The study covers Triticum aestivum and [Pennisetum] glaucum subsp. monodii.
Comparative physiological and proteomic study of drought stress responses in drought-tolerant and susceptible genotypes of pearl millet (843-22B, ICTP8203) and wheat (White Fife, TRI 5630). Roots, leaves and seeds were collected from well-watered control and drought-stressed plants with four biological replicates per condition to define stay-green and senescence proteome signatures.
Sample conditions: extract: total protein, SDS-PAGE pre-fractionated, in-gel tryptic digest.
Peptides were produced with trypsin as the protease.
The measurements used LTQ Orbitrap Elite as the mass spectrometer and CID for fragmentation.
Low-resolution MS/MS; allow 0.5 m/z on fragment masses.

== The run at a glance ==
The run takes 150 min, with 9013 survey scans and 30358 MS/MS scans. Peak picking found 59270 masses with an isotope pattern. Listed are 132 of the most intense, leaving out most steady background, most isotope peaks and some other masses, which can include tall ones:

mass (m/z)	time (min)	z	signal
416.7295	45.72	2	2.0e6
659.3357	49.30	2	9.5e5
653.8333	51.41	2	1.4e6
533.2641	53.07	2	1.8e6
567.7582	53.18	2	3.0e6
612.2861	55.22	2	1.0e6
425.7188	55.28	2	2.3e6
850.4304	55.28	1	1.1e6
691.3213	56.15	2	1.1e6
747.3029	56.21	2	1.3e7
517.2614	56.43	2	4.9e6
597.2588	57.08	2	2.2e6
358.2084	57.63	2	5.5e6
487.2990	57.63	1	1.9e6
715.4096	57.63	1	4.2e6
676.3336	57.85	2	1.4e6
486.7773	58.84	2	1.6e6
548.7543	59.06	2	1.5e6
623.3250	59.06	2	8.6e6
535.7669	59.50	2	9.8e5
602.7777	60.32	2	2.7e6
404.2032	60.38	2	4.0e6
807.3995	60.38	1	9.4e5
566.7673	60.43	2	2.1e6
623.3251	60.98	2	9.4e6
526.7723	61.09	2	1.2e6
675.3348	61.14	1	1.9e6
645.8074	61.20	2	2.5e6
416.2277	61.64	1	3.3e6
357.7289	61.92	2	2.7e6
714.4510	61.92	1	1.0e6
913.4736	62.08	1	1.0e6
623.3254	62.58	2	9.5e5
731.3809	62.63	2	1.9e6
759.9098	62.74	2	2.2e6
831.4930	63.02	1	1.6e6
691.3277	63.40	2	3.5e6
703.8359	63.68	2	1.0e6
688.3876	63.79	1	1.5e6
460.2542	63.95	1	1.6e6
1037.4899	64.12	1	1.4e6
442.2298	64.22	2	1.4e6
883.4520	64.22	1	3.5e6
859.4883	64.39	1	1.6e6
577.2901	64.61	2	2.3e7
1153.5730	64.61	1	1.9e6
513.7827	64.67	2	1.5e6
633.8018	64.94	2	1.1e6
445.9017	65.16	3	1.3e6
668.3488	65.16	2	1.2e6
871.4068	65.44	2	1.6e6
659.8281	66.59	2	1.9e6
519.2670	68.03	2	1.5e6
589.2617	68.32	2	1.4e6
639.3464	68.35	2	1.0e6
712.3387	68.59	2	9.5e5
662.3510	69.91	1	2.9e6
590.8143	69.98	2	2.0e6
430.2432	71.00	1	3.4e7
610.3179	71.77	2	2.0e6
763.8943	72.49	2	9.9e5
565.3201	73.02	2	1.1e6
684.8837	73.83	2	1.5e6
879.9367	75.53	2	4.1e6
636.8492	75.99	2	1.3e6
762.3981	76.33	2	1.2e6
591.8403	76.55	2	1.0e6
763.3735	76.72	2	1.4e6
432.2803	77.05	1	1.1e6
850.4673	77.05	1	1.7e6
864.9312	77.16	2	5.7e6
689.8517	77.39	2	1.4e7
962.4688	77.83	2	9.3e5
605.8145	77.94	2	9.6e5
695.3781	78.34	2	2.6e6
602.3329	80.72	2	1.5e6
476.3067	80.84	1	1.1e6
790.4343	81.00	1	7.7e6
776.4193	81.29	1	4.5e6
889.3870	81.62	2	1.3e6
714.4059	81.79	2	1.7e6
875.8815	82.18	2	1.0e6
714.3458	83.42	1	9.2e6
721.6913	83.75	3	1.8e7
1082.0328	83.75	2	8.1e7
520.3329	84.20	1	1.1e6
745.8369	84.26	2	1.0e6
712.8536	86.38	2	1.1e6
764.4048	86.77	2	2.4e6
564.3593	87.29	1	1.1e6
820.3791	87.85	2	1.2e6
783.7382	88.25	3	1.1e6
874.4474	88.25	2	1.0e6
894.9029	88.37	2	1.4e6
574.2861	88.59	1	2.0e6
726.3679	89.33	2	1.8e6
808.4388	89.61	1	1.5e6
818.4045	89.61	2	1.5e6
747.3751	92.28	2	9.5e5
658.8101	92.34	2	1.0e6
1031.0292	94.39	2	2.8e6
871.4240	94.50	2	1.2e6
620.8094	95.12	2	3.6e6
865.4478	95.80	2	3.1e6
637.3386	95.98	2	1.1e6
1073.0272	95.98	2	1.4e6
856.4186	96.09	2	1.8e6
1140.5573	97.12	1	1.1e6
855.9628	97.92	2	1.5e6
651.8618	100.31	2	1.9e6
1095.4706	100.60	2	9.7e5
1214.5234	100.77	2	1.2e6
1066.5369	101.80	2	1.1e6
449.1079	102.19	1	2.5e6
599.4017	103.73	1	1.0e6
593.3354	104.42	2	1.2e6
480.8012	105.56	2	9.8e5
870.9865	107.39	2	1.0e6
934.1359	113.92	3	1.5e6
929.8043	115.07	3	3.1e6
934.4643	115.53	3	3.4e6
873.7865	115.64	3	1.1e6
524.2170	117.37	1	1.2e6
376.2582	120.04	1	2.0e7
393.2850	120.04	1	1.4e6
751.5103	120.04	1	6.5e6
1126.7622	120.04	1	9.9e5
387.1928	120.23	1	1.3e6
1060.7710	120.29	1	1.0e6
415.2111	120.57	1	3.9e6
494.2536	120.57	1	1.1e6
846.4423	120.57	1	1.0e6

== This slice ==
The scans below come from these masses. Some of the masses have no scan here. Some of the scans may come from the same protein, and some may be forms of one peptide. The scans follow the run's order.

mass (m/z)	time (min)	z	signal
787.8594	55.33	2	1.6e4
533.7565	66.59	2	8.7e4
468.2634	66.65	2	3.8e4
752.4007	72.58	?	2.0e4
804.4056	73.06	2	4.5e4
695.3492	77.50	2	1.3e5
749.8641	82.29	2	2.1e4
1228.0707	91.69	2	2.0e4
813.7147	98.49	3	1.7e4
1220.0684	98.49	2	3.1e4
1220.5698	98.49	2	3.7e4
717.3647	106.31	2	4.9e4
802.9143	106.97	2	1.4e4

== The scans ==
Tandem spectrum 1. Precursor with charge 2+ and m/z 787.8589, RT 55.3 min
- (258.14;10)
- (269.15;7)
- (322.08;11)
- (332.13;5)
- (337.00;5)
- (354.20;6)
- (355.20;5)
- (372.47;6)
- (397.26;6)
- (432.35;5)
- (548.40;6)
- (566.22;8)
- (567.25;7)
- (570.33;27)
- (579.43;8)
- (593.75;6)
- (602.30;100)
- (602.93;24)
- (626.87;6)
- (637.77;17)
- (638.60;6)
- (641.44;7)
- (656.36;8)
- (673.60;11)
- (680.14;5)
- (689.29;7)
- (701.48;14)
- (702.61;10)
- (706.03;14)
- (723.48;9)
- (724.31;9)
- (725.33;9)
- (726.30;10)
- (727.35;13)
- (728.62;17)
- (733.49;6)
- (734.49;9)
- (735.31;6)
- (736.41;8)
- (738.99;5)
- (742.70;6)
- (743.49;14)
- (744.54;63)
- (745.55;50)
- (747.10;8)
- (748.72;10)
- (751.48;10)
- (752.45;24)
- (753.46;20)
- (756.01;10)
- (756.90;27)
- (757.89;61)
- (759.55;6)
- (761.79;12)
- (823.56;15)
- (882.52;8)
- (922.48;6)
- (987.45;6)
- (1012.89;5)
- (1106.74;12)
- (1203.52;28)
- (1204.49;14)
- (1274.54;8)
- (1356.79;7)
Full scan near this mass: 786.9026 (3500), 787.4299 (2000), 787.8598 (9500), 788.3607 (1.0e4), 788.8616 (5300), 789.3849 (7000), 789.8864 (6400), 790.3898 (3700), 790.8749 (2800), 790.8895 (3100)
Fragment matches: y(2) = 322.08, y(6) = 823.56, y(7) = 922.48, y(9) = 1106.74, y(10) = 1203.52, y(10)^2 = 602.30, y(11) = 1274.54, y(11)^2 = 637.77, y(12)^2 = 723.48, b(3) = 372.47, b(7) = 752.45, b(3)-H2O = 354.20, b(7)-H2O = 734.49, y(4) or b(5) = 566.22, y(10)+i = 1204.49
Best candidate: EK(+43.01)APPSVQEEDM(+15.99)R [55%]; alternatively (+43.01)-EKAPPSVQEEDM(+15.99)R [30%]
The peaks do not settle the modification site.
From: valine--tRNA ligase (TRAES_3BF173900050CFD_c1, A0A077RX20, Triticum aestivum)

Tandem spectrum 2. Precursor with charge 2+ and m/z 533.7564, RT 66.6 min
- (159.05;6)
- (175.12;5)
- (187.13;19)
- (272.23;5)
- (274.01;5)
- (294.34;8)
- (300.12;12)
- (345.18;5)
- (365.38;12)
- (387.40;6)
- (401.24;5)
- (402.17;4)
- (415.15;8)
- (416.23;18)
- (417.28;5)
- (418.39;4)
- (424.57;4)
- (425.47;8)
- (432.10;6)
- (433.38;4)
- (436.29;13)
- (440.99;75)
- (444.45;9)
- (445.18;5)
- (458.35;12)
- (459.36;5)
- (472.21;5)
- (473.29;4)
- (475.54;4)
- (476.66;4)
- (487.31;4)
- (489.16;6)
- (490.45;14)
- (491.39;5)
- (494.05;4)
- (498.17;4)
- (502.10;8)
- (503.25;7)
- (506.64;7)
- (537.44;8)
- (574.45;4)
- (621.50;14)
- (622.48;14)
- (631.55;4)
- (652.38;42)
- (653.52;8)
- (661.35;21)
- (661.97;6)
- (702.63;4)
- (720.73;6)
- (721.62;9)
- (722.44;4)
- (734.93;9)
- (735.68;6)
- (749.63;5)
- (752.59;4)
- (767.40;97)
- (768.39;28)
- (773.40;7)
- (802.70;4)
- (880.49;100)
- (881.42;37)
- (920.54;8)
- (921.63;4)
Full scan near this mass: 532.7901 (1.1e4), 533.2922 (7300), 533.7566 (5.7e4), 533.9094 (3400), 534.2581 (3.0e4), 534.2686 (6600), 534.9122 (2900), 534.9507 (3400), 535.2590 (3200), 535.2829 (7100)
Fragment matches: y(2) = 294.34, y(3) = 365.38, y(4) = 436.29, y(5) = 537.44, y(6) = 652.38, y(7) = 767.40, y(8) = 880.49, y(8)^2 = 440.99, b(2) = 187.13, b(3) = 300.12, b(4) = 415.15, b(8) = 773.40, b(9) = 920.54, a(2) = 159.05, a(3) = 272.23, y(6)+i = 653.52, y(7)+i = 768.39, y(8)+i = 881.42, b(9)+i = 921.63
Best candidate: GELDDTAAFK [99%]
From: ATP citrate synthase (CFC21_076346, A0A9R1KYC5, Triticum aestivum)

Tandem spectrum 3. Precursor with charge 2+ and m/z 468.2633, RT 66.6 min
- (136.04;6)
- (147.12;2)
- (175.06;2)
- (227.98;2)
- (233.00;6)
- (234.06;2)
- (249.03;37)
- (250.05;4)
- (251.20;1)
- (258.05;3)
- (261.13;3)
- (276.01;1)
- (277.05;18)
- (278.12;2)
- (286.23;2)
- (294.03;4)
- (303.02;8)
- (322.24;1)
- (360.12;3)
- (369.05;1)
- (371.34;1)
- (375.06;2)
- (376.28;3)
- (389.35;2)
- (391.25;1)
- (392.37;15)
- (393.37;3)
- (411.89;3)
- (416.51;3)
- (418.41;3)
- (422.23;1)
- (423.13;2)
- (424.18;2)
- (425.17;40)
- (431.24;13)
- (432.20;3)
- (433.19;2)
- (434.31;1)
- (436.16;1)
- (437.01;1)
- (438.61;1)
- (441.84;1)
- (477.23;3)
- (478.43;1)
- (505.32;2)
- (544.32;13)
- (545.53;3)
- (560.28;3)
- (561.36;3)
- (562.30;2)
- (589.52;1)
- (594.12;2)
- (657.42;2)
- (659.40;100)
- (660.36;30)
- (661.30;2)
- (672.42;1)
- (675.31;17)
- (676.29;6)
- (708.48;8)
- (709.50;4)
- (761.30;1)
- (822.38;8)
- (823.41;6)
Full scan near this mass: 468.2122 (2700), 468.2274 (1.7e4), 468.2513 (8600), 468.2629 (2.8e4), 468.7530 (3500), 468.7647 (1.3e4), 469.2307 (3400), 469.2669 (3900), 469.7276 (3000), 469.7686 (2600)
Fragment matches: y(3) = 360.12, y(4) = 431.24, y(5) = 544.32, y(6) = 659.40, y(7) = 822.38, y(7)^2 = 411.89, b(2) = 277.05, a(2) = 249.03, a(4) = 477.23, Imm-Y = 136.04, y(4)+i = 432.20, y(6)+i = 660.36
Best candidate: LYDIANVK [98%]
From: malate dehydrogenase (A0A3B6TNQ3, Triticum aestivum)

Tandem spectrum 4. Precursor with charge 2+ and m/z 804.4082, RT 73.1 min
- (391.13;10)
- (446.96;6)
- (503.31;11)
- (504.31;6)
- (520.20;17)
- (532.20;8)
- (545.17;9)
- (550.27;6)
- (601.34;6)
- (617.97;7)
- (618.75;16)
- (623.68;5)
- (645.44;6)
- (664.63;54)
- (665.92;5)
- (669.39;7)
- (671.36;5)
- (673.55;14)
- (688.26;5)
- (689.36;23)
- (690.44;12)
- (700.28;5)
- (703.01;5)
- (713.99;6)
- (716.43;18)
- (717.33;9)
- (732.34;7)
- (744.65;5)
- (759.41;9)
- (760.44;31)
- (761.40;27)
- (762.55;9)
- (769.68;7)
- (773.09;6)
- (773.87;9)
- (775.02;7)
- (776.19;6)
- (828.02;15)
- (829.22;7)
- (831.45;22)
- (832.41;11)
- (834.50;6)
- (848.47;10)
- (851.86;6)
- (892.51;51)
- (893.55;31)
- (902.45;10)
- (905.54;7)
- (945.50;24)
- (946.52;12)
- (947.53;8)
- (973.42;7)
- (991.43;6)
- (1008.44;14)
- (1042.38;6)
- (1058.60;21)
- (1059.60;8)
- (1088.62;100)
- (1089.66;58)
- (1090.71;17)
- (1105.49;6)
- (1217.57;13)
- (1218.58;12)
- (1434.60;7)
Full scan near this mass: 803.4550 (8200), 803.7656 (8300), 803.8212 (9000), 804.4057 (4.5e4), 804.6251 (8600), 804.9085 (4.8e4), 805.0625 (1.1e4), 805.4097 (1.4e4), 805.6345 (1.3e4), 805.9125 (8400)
Fragment matches: y(5) = 503.31, y(7) = 689.36, y(8) = 760.44, y(9) = 831.45, y(10) = 945.50, y(11) = 1058.60, b(5) = 550.27, b(8) = 848.47, b(11) = 1105.49, y(6)-NH3 = 601.34, y(7)-H2O = 671.36, y(14)-H2O^2 = 716.43, b(5)-H2O = 532.20, b(6)-H2O = 645.44, b(7)-H2O = 759.41, b(9)-NH3 = 902.45, b(10)-NH3 = 973.42, y(7)+i = 690.44, y(9)+i = 832.41, y(10)+i = 946.52, y(11)+i = 1059.60
Best candidate: GTEYVINAAADAGTVR [98%]
From: cinnamoyl-CoA reductase (LOC123112098, A0A3B6LMX0, Triticum aestivum)

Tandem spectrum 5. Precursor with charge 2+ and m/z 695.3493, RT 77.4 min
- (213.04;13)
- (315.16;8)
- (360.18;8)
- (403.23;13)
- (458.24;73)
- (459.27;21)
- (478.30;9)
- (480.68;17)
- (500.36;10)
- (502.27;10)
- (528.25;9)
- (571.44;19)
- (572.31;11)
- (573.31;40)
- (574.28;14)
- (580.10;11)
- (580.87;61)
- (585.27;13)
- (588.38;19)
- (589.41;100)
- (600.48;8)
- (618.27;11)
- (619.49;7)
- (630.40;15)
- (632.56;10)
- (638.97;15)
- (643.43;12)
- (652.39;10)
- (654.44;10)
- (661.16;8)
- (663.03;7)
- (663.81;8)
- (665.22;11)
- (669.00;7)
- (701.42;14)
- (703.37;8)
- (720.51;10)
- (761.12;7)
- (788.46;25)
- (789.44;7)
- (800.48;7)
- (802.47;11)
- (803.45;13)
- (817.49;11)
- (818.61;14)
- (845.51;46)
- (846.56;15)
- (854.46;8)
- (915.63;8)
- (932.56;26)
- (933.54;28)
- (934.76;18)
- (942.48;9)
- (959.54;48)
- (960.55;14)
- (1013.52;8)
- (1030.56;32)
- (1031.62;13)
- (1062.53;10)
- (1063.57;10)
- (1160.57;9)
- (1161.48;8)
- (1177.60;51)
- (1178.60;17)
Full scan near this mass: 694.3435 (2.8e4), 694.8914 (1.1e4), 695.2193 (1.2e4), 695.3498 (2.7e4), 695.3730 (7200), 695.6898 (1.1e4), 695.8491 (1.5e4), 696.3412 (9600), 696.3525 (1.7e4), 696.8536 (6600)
Fragment matches: y(3) = 458.24, y(4) = 573.31, y(5) = 701.42, y(6) = 788.46, y(7) = 845.51, y(8) = 959.54, y(9) = 1030.56, y(10) = 1177.60, y(10)^2 = 589.41, y(11)^2 = 638.97, b(3) = 360.18, b(8) = 817.49, b(9) = 932.56, y(8)-NH3 = 942.48, y(9)-NH3 = 1013.52, y(10)-NH3 = 1160.57, b(8)-NH3 = 800.48, y(3)+i = 459.27, y(4)+i = 574.28, y(6)+i = 789.44, y(7)+i = 846.56, y(8)+i = 960.55, y(9)+i = 1031.62, y(10)-NH3+i = 1161.48, y(10)+i = 1178.60
Best candidate: IVFANGSQDPWR [99%]
From: Serine carboxypeptidase S28 family protein (CFC21_011511, A0A9R1IVV7, Triticum aestivum)

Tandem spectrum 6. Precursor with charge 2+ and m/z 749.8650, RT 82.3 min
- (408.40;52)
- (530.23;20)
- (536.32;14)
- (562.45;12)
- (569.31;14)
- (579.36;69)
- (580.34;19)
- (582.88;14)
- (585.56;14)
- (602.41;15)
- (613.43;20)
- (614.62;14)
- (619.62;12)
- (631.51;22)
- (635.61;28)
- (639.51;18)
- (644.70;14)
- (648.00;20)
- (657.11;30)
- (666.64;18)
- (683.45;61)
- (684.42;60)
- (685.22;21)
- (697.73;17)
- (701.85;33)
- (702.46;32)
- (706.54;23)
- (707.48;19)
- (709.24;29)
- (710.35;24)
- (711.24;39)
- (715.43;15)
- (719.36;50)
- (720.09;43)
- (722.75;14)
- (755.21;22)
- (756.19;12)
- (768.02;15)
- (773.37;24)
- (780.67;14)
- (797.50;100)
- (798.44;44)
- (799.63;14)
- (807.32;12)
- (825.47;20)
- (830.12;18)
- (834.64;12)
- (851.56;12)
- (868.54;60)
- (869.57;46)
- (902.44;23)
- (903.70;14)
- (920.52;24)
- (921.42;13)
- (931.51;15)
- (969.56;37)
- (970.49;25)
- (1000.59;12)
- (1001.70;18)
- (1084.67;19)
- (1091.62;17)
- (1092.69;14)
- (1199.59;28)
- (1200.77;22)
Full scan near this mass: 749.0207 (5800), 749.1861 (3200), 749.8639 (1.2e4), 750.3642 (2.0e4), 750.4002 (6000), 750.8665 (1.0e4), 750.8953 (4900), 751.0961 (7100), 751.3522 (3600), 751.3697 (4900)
Relative to scan 2, this peptide measures about 432.22 Da heavier. Shared peaks include scan 2's b(8) and b(9). Moved by the same mass: scan 2's y(3) to 797.50 (y(6) here), y(4) to 868.54 (y(7) here), y(5) to 969.56 (y(8) here), y(6) to 1084.67 (y(9) here), y(7) to 1199.59 (y(10) here).
Fragment matches: y(3) = 408.40, y(4) = 579.36, y(6) = 797.50, y(7) = 868.54, y(8) = 969.56, y(9) = 1084.67, y(10) = 1199.59, y(11)^2 = 657.11, b(5) = 530.23, b(7) = 702.46, b(8) = 773.37, b(9) = 920.52, b(10) = 1091.62, b(9)-H2O = 902.44, y(4)+i = 580.34, y(6)+i = 798.44, b(9)+i = 921.42, y(8)+i = 970.49, b(10)+i = 1092.69, y(10)+i = 1200.77
Best candidate: GELDDTAAFK(+43.01)NFK [90%]
From: ATP citrate synthase (CFC21_076346, A0A9R1KYC5, Triticum aestivum)

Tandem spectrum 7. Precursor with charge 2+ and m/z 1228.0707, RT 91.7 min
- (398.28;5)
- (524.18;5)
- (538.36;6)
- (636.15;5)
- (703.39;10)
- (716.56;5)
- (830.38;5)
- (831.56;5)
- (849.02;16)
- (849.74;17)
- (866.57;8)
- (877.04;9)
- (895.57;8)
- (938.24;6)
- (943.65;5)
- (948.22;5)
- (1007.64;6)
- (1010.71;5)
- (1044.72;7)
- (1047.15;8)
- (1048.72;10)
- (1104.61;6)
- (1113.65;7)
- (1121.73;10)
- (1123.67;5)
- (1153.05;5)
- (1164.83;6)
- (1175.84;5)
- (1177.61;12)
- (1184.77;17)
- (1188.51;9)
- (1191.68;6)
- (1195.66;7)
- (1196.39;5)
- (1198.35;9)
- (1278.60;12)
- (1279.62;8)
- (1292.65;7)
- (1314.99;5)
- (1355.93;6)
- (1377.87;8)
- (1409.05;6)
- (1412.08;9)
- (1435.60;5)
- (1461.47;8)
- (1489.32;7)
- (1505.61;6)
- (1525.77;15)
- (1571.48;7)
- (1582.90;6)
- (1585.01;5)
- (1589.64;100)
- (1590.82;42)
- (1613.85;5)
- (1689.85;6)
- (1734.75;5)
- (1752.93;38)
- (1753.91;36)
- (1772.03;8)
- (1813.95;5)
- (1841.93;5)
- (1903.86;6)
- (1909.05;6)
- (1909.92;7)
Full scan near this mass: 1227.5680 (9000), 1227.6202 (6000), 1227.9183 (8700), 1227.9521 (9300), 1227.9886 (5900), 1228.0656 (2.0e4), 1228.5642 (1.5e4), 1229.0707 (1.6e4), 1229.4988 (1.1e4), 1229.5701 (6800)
Fragment matches: y(6) = 716.56, y(8) = 943.65, y(9) = 1044.72, y(10) = 1191.68, y(11) = 1278.60, y(12) = 1377.87, y(14) = 1589.64, y(15) = 1752.93, y(15)^2 = 877.04, y(17) = 1909.05, y(20)^2 = 1121.73, b(7) = 703.39, b(8) = 866.57, b(11) = 1177.61, y(15)-H2O = 1734.75, y(11)+i = 1279.62, y(14)+i = 1590.82, y(15)+i = 1753.91, y(17)+i = 1909.92
Best candidate: NVFGEGVYPDVSM(+15.99)TNLYYGGTR [90%]
From: Serine carboxypeptidase S28 family protein (CFC21_011511, A0A9R1IVV7, Triticum aestivum)

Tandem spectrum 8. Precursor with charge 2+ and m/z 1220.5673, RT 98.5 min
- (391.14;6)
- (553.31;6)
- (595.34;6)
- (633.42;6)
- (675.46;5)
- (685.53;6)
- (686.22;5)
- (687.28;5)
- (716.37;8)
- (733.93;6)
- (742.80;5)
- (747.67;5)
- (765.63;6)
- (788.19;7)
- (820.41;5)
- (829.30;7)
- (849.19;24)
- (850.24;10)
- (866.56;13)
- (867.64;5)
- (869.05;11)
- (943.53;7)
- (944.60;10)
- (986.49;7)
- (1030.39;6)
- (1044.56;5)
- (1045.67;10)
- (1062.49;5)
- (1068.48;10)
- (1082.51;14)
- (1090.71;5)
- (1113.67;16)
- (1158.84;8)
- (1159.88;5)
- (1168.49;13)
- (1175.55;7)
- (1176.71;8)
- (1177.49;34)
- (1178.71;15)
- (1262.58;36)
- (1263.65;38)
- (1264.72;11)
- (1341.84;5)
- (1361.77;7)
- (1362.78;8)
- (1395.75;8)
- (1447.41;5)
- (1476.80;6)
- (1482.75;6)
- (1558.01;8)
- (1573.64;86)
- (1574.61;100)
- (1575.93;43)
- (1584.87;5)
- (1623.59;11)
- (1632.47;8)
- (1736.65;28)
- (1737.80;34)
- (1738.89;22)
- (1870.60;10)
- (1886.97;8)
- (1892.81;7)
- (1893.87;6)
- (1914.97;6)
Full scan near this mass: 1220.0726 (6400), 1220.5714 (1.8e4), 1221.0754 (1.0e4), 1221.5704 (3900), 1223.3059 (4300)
Fragment matches: y(5) = 553.31, y(6) = 716.37, y(7) = 829.30, y(8) = 943.53, y(9) = 1044.56, y(10) = 1175.55, y(11) = 1262.58, y(12) = 1361.77, y(13) = 1476.80, y(14) = 1573.64, y(15) = 1736.65, y(15)^2 = 869.05, y(17) = 1892.81, y(20)^2 = 1113.67, b(8) = 866.56, b(11) = 1177.49, b(13) = 1395.75, b(17) = 1886.97, b(7)-NH3 = 686.22, b(8)-NH3 = 849.19, a(7) = 675.46, b(8)-NH3+i = 850.24, b(8)+i = 867.64, y(14)+i = 1574.61, y(15)+i = 1737.80, y(17)+i = 1893.87
Best candidate: NVFGEGVYPDVSMTNLYYGGTR selected as M+1 [98%]
From: Serine carboxypeptidase S28 family protein (CFC21_011511, A0A9R1IVV7, Triticum aestivum)

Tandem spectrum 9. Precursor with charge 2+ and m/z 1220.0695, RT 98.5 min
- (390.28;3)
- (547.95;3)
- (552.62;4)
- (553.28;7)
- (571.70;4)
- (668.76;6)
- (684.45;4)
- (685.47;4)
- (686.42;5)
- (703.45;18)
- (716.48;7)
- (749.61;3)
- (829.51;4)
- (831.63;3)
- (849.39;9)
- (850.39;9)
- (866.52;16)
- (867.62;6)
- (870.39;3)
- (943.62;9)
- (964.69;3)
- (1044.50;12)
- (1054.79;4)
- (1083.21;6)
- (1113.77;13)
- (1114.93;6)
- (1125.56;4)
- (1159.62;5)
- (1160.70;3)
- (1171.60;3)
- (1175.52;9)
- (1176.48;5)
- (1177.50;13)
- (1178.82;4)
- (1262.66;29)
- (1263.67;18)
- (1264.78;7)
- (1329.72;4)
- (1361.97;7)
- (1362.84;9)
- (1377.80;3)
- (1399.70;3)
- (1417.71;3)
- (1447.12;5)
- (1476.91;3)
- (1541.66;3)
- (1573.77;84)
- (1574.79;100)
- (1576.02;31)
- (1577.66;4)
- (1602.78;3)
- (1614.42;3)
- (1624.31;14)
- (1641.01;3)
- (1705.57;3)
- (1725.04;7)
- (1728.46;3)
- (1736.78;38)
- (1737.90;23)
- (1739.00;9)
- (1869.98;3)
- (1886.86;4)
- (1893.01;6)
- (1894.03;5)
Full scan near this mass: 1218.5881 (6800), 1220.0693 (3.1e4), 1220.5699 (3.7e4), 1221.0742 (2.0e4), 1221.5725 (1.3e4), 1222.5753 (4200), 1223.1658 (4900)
Against scan 7, this peptide measures about 16.00 Da lighter. Shared peaks include scan 7's b(7), b(8), b(11), y(6), y(8) and y(9). Moved by the same mass: that scan's y(10) to 1175.52, y(11) to 1262.66, y(14) to 1573.77, y(15) to 1736.78, y(17) to 1893.01.
Fragment matches: y(5) = 553.28, y(6) = 716.48, y(7) = 829.51, y(8) = 943.62, y(9) = 1044.50, y(10) = 1175.52, y(11) = 1262.66, y(13) = 1476.91, y(14) = 1573.77, y(15) = 1736.78, y(17) = 1893.01, y(20)^2 = 1113.77, b(7) = 703.45, b(8) = 866.52, b(11) = 1177.50, b(17) = 1886.86, b(7)-NH3 = 686.42, b(8)-NH3 = 849.39, b(11)-H2O = 1159.62, b(13)-H2O = 1377.80, b(17)-NH3 = 1869.98, b(8)+i = 867.62, y(10)+i = 1176.48, y(11)+i = 1263.67, y(14)+i = 1574.79, y(15)+i = 1737.90, y(17)+i = 1894.03
Best candidate: NVFGEGVYPDVSMTNLYYGGTR [99%]
From: Serine carboxypeptidase S28 family protein (CFC21_011511, A0A9R1IVV7, Triticum aestivum)

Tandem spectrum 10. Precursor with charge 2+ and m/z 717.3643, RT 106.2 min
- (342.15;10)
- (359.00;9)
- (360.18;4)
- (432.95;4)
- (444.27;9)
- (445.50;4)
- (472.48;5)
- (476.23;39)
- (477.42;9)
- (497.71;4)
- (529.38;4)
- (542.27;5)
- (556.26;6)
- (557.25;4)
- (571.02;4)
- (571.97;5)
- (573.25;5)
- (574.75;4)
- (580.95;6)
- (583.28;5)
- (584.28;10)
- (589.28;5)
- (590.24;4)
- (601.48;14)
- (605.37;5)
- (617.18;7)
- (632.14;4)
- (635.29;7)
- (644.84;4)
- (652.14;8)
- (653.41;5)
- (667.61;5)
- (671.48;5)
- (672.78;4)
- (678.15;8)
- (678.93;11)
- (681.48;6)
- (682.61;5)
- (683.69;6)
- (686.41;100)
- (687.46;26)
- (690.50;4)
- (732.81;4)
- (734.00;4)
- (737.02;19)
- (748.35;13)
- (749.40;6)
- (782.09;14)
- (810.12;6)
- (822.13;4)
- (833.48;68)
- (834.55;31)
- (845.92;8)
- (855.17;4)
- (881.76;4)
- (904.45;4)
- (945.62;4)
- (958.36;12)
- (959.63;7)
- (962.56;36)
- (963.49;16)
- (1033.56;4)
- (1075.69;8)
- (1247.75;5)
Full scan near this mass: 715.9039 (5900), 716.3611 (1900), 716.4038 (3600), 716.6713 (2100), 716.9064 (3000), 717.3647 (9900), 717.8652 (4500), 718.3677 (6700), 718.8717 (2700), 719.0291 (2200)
Fragment matches: y(4) = 476.23, y(5) = 589.28, y(6) = 686.41, y(7) = 833.48, y(8) = 962.56, y(9) = 1075.69, y(11) = 1247.75, b(3) = 359.00, b(6) = 748.35, b(8) = 958.36, b(3)-NH3 = 342.15, b(5)-H2O = 583.28, b(5)-NH3 = 584.28, a(4) = 444.27, a(5) = 573.25, y(4)+i = 477.42, y(6)+i = 687.46, b(6)+i = 749.40, y(7)+i = 834.55, y(8)+i = 963.49
Best candidate: WGDIEFPLPFGR [99%]
From: ATP citrate synthase (CFC21_076346, A0A9R1KYC5, Triticum aestivum)

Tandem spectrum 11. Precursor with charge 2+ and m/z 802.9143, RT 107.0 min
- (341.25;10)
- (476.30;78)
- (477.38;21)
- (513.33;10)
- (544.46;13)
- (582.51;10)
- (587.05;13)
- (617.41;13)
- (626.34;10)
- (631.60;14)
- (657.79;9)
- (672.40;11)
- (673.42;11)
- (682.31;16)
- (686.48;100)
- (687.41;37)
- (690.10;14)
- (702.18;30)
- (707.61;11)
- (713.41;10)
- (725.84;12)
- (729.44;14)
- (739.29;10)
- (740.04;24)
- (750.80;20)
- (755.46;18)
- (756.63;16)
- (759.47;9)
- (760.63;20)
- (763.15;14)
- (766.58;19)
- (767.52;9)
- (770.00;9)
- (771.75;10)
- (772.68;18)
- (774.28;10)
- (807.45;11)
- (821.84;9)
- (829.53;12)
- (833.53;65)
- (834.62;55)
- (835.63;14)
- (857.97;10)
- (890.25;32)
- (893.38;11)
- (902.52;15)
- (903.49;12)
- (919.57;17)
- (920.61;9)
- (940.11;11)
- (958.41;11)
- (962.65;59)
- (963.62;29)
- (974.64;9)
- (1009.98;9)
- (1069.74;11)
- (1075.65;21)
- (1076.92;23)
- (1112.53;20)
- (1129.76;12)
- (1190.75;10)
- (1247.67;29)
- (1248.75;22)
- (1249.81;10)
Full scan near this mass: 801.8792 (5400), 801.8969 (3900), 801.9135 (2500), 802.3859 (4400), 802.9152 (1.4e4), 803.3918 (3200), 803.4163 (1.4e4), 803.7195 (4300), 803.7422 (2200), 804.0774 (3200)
Against scan 10, this peptide measures about 171.10 Da heavier. Shared peaks include that scan's y(4), y(6), y(7), y(8), y(9) and y(11). Shifted by that mass: scan 10's b(6) to 919.57 (b(7) here), b(8) to 1129.76 (b(9) here).
Fragment matches: y(4) = 476.30, y(6) = 686.48, y(7) = 833.53, y(8) = 962.65, y(9) = 1075.65, y(10) = 1190.75, y(11) = 1247.67, b(7) = 919.57, b(9) = 1129.76, b(2)-NH3 = 341.25, b(4)-NH3 = 513.33, b(5)-NH3 = 626.34, b(6)-NH3 = 755.46, b(7)-NH3 = 902.52, y(4)+i = 477.38, y(6)+i = 687.41, b(7)+i = 920.61, y(8)+i = 963.62, y(11)+i = 1248.75
Best candidate: K(+43.01)WGDIEFPLPFGR [85%]
From: ATP citrate synthase (CFC21_076346, A0A9R1KYC5, Triticum aestivum)

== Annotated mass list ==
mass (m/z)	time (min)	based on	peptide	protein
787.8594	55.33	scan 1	EK(+43.01)APPSVQEEDM(+15.99)R (site uncertain)	valine--tRNA ligase (A0A077RX20)
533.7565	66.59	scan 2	GELDDTAAFK	ATP citrate synthase (A0A9R1KYC5)
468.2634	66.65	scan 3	LYDIANVK	malate dehydrogenase (A0A3B6TNQ3)
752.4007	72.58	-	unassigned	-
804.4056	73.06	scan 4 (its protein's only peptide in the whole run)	GTEYVINAAADAGTVR	cinnamoyl-CoA reductase (A0A3B6LMX0) (rests on one peptide)
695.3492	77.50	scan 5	IVFANGSQDPWR	Serine carboxypeptidase S28 family protein (A0A9R1IVV7)
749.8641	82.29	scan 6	GELDDTAAFK(+43.01)NFK	ATP citrate synthase (A0A9R1KYC5)
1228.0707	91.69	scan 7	NVFGEGVYPDVSM(+15.99)TNLYYGGTR	Serine carboxypeptidase S28 family protein (A0A9R1IVV7)
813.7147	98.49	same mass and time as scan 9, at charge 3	NVFGEGVYPDVSMTNLYYGGTR	Serine carboxypeptidase S28 family protein (A0A9R1IVV7)
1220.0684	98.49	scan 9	NVFGEGVYPDVSMTNLYYGGTR	Serine carboxypeptidase S28 family protein (A0A9R1IVV7)
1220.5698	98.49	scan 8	NVFGEGVYPDVSMTNLYYGGTR selected as M+1	Serine carboxypeptidase S28 family protein (A0A9R1IVV7)
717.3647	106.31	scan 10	WGDIEFPLPFGR	ATP citrate synthase (A0A9R1KYC5)
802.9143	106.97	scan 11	K(+43.01)WGDIEFPLPFGR	ATP citrate synthase (A0A9R1KYC5)

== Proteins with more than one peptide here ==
- Scans 2, 6, 10 and 11: 4 peptides of ATP citrate synthase (CFC21_076346, A0A9R1KYC5, Triticum aestivum). These scans cover residues 216-241 of its 423 residues.
- Scans 5, 7, 8 and 9: 2 peptides of Serine carboxypeptidase S28 family protein (CFC21_011511, A0A9R1IVV7, Triticum aestivum). These scans cover residues 381-402 and 408-419 of its 516 residues.